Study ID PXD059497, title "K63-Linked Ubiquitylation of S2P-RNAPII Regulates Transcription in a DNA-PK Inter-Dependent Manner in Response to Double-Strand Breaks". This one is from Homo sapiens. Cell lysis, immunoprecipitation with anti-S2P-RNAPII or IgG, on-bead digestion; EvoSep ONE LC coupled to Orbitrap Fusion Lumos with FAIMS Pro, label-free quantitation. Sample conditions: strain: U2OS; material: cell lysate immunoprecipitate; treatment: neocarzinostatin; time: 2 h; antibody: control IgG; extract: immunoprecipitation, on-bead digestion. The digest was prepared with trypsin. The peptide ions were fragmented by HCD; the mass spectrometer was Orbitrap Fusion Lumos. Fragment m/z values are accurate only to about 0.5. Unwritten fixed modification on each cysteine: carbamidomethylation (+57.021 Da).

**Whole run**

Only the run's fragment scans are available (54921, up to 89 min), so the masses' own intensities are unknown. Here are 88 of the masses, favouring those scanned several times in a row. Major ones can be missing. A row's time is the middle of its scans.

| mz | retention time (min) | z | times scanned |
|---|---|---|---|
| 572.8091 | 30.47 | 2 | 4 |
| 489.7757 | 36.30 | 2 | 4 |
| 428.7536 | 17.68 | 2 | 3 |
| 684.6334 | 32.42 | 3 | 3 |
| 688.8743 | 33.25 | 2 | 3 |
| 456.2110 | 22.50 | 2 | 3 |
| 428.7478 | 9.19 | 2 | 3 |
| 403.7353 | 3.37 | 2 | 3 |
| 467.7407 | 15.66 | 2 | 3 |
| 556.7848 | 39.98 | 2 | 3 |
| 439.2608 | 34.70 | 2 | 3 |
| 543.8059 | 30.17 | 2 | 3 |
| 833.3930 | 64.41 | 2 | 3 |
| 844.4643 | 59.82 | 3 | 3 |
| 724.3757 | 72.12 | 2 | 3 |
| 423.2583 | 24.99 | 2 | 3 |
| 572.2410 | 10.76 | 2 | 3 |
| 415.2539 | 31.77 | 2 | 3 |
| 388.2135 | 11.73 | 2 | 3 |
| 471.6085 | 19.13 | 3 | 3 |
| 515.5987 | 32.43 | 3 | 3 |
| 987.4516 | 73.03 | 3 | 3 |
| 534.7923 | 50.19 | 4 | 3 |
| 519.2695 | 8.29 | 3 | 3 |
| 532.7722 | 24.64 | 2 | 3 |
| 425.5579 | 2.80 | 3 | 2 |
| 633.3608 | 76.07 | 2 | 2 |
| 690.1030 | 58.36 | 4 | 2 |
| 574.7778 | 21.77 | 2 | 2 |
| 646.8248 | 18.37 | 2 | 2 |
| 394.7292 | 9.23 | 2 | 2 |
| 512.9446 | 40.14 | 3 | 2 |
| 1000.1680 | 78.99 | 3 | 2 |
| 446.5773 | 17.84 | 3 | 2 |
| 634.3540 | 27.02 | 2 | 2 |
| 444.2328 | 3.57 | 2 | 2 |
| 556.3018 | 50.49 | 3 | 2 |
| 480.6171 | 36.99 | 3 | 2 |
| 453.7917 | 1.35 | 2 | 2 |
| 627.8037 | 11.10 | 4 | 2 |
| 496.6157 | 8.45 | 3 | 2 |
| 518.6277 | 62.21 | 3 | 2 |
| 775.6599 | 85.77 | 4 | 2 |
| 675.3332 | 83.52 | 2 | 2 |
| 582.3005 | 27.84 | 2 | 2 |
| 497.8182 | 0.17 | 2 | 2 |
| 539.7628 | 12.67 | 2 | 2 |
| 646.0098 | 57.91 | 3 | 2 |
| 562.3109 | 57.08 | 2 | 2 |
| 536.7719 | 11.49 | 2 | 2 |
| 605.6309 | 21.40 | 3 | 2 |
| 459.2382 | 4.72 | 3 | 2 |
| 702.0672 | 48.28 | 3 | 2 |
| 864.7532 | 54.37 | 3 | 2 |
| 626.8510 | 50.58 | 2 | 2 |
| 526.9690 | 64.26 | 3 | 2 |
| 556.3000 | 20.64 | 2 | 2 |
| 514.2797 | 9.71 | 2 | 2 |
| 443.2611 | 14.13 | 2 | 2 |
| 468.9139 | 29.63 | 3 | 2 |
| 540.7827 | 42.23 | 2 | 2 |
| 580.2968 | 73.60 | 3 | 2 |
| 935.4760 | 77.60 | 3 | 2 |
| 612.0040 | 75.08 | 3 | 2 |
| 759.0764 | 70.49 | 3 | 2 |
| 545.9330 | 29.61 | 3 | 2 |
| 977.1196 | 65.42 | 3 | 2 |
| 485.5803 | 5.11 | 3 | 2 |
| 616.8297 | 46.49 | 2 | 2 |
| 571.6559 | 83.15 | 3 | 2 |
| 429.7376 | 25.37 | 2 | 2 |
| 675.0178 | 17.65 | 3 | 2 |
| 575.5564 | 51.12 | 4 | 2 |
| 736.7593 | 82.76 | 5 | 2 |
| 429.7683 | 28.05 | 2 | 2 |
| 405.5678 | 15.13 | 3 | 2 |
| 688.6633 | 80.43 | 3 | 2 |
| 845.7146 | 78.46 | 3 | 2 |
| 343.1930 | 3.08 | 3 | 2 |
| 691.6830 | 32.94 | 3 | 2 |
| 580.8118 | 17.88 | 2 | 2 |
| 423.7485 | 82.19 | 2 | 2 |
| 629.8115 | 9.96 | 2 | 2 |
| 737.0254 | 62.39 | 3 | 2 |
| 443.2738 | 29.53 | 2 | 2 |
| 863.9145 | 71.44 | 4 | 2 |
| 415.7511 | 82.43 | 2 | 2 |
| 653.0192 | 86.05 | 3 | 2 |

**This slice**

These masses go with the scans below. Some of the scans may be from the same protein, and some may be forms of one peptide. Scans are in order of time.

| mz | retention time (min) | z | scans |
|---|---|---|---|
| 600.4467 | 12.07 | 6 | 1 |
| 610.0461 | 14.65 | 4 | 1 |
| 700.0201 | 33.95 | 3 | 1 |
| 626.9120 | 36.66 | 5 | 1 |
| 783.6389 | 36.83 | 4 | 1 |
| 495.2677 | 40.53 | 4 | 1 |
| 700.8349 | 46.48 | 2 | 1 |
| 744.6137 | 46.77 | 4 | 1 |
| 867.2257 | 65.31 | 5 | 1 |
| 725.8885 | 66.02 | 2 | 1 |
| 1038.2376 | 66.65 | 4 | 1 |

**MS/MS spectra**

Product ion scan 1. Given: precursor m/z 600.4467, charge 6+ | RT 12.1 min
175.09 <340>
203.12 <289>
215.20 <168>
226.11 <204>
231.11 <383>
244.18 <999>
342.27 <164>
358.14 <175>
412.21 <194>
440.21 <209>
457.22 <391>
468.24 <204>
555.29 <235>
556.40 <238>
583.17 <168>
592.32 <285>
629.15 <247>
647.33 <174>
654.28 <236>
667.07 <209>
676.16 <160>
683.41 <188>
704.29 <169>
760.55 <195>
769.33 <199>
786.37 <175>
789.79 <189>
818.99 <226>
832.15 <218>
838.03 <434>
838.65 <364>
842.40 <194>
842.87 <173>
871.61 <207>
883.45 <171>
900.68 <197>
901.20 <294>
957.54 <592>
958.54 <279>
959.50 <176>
Annotation: [(175.09, "y1 +R"), (555.29, "y4 +HKD"), (683.41, "y5 +K"), (342.27, "y5++"), (468.24, "y7++ +HD"), (704.29, "y11++"), (842.40, "y13++ +FE"), (818.99, "y21+++"), (838.03, "y22+++ +G"), (900.68, "y24+++ +ST"), (457.22, "b5"), (556.40, "b6 +V"), (786.37, "b8 +TE"), (440.21, "b5-NH3"), (769.33, "b8-NH3 or y12++")]
Best match: VGGNEVTELSTGSSGHDSSLFEDKNDHDKHKDR, probability 0.99

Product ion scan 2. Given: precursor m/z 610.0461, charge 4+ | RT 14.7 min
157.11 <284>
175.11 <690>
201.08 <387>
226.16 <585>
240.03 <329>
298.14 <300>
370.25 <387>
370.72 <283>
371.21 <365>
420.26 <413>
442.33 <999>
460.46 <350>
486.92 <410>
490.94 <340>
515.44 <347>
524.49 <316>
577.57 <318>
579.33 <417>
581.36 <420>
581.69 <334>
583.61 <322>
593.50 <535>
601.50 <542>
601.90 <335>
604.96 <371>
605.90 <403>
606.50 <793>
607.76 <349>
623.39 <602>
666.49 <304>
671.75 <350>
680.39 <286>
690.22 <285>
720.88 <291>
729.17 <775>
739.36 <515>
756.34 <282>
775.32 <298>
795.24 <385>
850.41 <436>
Annotation: [(175.11, "y1 +R"), (371.21, "y3 +PV"), (442.33, "y4 +A"), (579.33, "y5 +H"), (739.36, "y6 +C"), (607.76, "b10++"), (671.75, "b11++ +K"), (157.11, "y1-H2O")]
Best match: DRDRVENEAEKDLQCHAPVR, probability 0.90

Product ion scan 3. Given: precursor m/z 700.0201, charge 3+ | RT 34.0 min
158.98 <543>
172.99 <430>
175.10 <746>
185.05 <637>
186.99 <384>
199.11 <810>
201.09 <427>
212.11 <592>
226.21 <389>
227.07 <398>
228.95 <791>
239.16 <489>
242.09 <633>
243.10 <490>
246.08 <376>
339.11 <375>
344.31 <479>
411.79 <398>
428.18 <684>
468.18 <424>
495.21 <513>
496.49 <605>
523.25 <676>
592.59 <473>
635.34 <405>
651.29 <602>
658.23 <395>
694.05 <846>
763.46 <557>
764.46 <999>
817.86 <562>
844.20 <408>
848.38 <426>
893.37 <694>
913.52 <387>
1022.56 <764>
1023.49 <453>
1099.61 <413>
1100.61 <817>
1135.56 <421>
Annotation: [(523.25, "y4"), (651.29, "y5 +K"), (764.46, "y6 +L"), (893.37, "y7 +E"), (1022.56, "y8 +E"), (1135.56, "y9 +I"), (242.09, "b2 +IK"), (694.05, "p-H2O+++"), (1023.49, "y8 M+1")]
Best match: IKNNDYQSIEELKDNFK, probability 0.90

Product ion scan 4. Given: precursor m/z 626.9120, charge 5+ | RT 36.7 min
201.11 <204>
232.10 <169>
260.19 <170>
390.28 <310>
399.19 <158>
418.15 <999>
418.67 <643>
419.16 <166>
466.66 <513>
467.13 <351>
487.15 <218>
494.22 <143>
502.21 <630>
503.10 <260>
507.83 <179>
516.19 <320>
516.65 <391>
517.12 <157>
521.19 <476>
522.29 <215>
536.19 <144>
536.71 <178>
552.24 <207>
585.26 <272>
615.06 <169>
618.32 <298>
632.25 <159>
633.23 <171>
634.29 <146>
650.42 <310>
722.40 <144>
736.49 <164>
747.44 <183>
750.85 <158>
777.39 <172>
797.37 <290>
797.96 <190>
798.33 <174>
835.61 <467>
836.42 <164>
Annotation: [(390.28, "y3 +QSR"), (521.19, "y4 +M"), (650.42, "y5 +E"), (797.37, "y6 +F"), (536.19, "b4"), (835.61, "b7 +GQN"), (418.67, "b7++"), (467.13, "b8++ +P"), (516.65, "b9++ +V"), (399.19, "b3 or y6++"), (522.29, "y4 M+1"), (836.42, "b7 M+1")]
Best match: RELHGQNPVVTPCNKQFLSQFEMQSR, probability 0.90

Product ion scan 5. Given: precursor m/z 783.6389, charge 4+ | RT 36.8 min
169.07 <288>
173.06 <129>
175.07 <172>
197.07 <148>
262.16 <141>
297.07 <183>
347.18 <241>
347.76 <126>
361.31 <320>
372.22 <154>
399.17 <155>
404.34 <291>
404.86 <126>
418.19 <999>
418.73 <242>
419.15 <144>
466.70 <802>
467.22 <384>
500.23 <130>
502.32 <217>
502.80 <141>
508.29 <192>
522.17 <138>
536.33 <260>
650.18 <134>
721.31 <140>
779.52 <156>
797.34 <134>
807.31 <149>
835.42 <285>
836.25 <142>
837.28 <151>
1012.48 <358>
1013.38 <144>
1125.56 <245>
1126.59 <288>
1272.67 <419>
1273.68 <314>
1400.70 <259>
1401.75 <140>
Annotation: [(175.07, "y1 +R"), (262.16, "y2 +S"), (650.18, "y5 +EMQ"), (797.34, "y6 +F"), (1012.48, "y8 +SQ"), (1125.56, "y9 +L"), (1272.67, "y10 +F"), (1400.70, "y11 +Q"), (536.33, "b4"), (297.07, "b5++ +G"), (721.31, "b6 +Q"), (361.31, "b6++"), (835.42, "b7 +N"), (418.19, "b7++"), (466.70, "b8++ +P"), (372.22, "y3-H2O"), (508.29, "a4"), (399.17, "b3 or y6++"), (836.25, "b7 M+1"), (1013.38, "y8 M+1"), (1273.68, "y10 M+1"), (1401.75, "y11 M+1")]
Best match: RELHGQNPVVTPCNKQFLSQFEMQSR selected as M+1, probability 0.99

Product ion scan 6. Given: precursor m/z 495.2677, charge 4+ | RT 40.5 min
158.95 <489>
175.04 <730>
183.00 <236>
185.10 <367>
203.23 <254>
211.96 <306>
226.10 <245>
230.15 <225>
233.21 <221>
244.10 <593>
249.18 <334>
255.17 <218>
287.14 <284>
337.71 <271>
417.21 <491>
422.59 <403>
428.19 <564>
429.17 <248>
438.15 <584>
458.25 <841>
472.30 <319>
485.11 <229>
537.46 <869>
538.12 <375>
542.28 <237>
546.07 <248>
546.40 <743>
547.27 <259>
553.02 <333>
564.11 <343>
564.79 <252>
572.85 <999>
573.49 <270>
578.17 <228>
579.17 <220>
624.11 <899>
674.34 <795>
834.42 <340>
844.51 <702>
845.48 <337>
Annotation: [(175.04, "y1 +R"), (417.21, "y4 +GGK"), (546.40, "y5 +E"), (674.34, "y6 +K"), (337.71, "y6++"), (844.51, "y8 +GL"), (458.25, "y9++ +A"), (537.46, "y11++ +SA"), (572.85, "y12++ +A"), (226.10, "b3 +APG"), (255.17, "b5++ +PW"), (624.11, "b6 +D"), (834.42, "b8 +PL"), (158.95, "Imm-W"), (547.27, "y5 M+1"), (845.48, "y8 M+1")]
Best match: APGPWDPLASAAGLKEGGKR, probability 0.99

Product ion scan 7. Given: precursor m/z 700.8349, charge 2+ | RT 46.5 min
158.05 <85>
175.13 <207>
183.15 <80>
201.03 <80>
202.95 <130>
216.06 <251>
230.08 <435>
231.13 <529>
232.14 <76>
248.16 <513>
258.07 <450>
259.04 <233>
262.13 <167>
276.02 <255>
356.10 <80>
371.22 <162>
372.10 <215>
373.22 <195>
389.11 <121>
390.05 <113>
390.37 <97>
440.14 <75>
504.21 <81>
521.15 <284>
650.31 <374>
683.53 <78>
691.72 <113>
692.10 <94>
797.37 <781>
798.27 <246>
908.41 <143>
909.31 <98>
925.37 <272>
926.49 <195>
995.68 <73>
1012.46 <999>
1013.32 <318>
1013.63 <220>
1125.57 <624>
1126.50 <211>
Against scan 4, the neutral mass is about 1729.87 Da lighter. Shared peaks include scan 4's y4, y5 and y6.
Annotation: [(175.13, "y1 +R"), (262.13, "y2 +S"), (521.15, "y4 +MQ"), (650.31, "y5 +E"), (797.37, "y6 +F"), (925.37, "y7 +Q"), (1012.46, "y8 +S"), (1125.57, "y9 +L"), (276.02, "b2 +QF"), (389.11, "b3 +L"), (158.05, "y1-NH3"), (504.21, "y4-NH3"), (908.41, "y7-NH3"), (258.07, "b2-H2O"), (371.22, "b3-H2O"), (372.10, "b3-NH3"), (248.16, "a2"), (390.37, "y6-H2O++ or y3"), (691.72, "p-H2O++"), (798.27, "y6 M+1"), (909.31, "y7-NH3 M+1"), (926.49, "y7 M+1"), (1013.32, "y8 M+1"), (1126.50, "y9 M+1")]
Best match: QFLSQFEMQSR, probability 0.99

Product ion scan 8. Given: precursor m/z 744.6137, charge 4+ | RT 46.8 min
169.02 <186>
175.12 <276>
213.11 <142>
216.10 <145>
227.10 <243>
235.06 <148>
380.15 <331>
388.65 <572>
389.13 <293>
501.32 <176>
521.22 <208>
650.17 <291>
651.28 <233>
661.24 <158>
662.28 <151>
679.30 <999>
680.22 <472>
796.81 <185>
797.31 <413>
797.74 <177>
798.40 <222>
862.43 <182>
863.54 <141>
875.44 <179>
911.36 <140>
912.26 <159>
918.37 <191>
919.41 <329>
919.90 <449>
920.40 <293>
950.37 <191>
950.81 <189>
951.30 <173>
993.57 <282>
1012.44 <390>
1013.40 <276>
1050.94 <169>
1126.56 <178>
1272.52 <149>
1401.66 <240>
Annotation: [(175.12, "y1 +R"), (521.22, "y4 +MQS"), (650.17, "y5 +E"), (797.31, "y6 +F"), (1012.44, "y8 +SQ"), (1272.52, "y10 +FL"), (950.37, "y15++"), (1050.94, "y17++ +VT"), (380.15, "b3 +ELH"), (679.30, "b6 +GQN"), (388.65, "b7++ +P"), (875.44, "b8 +V"), (862.43, "b22+++"), (661.24, "b6-H2O"), (680.22, "b6 M+1"), (1013.40, "y8 M+1")]
Best match: ELHGQNPVVTPCNKQFLSQFEMQSR selected as M+1, probability 0.98

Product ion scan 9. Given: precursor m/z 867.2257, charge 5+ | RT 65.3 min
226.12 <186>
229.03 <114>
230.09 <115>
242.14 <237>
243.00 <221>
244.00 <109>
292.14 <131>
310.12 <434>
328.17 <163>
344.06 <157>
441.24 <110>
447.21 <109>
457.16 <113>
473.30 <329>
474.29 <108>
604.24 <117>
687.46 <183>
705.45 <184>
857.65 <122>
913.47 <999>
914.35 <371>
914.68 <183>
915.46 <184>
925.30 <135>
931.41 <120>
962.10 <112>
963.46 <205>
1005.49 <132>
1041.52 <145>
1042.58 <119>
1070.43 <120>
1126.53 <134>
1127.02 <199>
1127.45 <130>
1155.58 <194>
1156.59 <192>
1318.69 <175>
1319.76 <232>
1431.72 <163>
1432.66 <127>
Annotation: [(310.12, "y2 +YK"), (473.30, "y3 +Y"), (687.46, "y5 +TI"), (913.47, "y7 +PE"), (457.16, "y7++"), (1041.52, "y8 +K"), (1155.58, "y9 +N"), (1318.69, "y10 +Y"), (1431.72, "y11 +I"), (1070.43, "y17++"), (1127.02, "y18++ +L"), (242.14, "b2 +IK"), (963.46, "b8"), (292.14, "y2-H2O"), (328.17, "a3"), (474.29, "y3 M+1"), (914.35, "y7 M+1"), (1042.58, "y8 M+1"), (1432.66, "y11 M+1")]
Best match: IKNNDYQSIEELKDNFKLMCTNAMIYNKPETIYYK, probability 0.90

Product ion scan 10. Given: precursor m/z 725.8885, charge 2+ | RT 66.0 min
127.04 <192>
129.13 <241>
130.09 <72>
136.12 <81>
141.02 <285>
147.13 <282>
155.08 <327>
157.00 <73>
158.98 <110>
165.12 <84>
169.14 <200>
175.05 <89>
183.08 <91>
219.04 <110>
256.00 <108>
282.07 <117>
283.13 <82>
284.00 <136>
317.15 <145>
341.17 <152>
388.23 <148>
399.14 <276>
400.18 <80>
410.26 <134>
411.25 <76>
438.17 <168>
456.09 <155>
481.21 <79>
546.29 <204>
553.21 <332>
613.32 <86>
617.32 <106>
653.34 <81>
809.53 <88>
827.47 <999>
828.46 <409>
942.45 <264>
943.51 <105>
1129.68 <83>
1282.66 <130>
Annotation: [(147.13, "y1 +K"), (317.15, "y3 +GL"), (388.23, "y4 +A"), (546.29, "y6 +SA"), (617.32, "y7 +A"), (827.47, "y9 +PL"), (942.45, "y10 +D"), (613.32, "y12++ +PW"), (1282.66, "y13 +G"), (169.14, "b2 +AP"), (129.13, "y1-H2O"), (809.53, "y9-H2O"), (141.02, "a2"), (481.21, "a5"), (158.98, "Imm-W"), (828.46, "y9 M+1"), (943.51, "y10 M+1")]
Best match: APGPWDPLASAAGLK, probability 0.99

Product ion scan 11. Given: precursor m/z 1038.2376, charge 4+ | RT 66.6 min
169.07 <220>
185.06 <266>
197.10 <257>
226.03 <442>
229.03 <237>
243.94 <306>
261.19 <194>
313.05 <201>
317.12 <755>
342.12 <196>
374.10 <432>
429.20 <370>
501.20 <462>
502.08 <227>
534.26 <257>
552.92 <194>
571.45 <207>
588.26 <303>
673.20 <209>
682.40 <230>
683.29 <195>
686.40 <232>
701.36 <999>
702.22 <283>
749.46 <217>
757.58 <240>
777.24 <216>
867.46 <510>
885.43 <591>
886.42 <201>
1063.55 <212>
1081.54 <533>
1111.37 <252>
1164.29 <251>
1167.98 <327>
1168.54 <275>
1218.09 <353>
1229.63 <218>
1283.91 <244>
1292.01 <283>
Annotation: [(317.12, "y4"), (374.10, "y5 +G"), (534.26, "y6 +C"), (1167.98, "y22++"), (501.20, "b5"), (588.26, "b6 +S"), (701.36, "b7 +I"), (885.43, "b9 +PS"), (1081.54, "b11 +PV"), (313.05, "b3-H2O"), (867.46, "b9-H2O"), (1063.55, "b11-H2O"), (702.22, "b7 M+1"), (886.42, "b9 M+1")]
Best match: KAMGISIPSPVMENNFVDLTEDTEEPKKTDVAECGPGGS, probability 0.90

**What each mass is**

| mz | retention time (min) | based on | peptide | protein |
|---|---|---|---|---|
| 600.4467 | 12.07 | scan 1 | VGGNEVTELSTGSSGHDSSLFEDKNDHDKHKDR | BRD7 |
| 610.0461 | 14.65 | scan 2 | DRDRVENEAEKDLQCHAPVR | BRD7 |
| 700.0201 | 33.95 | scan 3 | IKNNDYQSIEELKDNFK | BRD7 |
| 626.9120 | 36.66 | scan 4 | RELHGQNPVVTPCNKQFLSQFEMQSR | CPSF6 |
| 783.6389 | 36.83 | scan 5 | RELHGQNPVVTPCNKQFLSQFEMQSR selected as M+1 | CPSF6 |
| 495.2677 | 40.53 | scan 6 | APGPWDPLASAAGLKEGGKR | DNAJB6 |
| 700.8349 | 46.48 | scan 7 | QFLSQFEMQSR | CPSF6 |
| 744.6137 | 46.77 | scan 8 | ELHGQNPVVTPCNKQFLSQFEMQSR selected as M+1 | CPSF6 |
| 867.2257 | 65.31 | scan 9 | IKNNDYQSIEELKDNFKLMCTNAMIYNKPETIYYK | BRD7 |
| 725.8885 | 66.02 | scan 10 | APGPWDPLASAAGLK | DNAJB6 |
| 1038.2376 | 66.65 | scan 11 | KAMGISIPSPVMENNFVDLTEDTEEPKKTDVAECGPGGS | BRD7 |

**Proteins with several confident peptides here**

- Scans 1, 2, 3, 9 and 11: 5 peptides of Bromodomain-containing protein 7 (BRD7, Q9NPI1). These scans cover residues 29-61, 93-112, 185-219 and 613-651 of its 651 residues.
- Scans 4, 5, 7 and 8: 3 peptides of Cleavage and polyadenylation specificity factor subunit 6 (CPSF6, Q16630). These scans cover residues 147-172 of its 551 residues.
- Scans 6 and 10: 2 peptides of DnaJ homolog subfamily B member 6 (DNAJB6, O75190). These scans cover residues 288-307 of its 326 residues.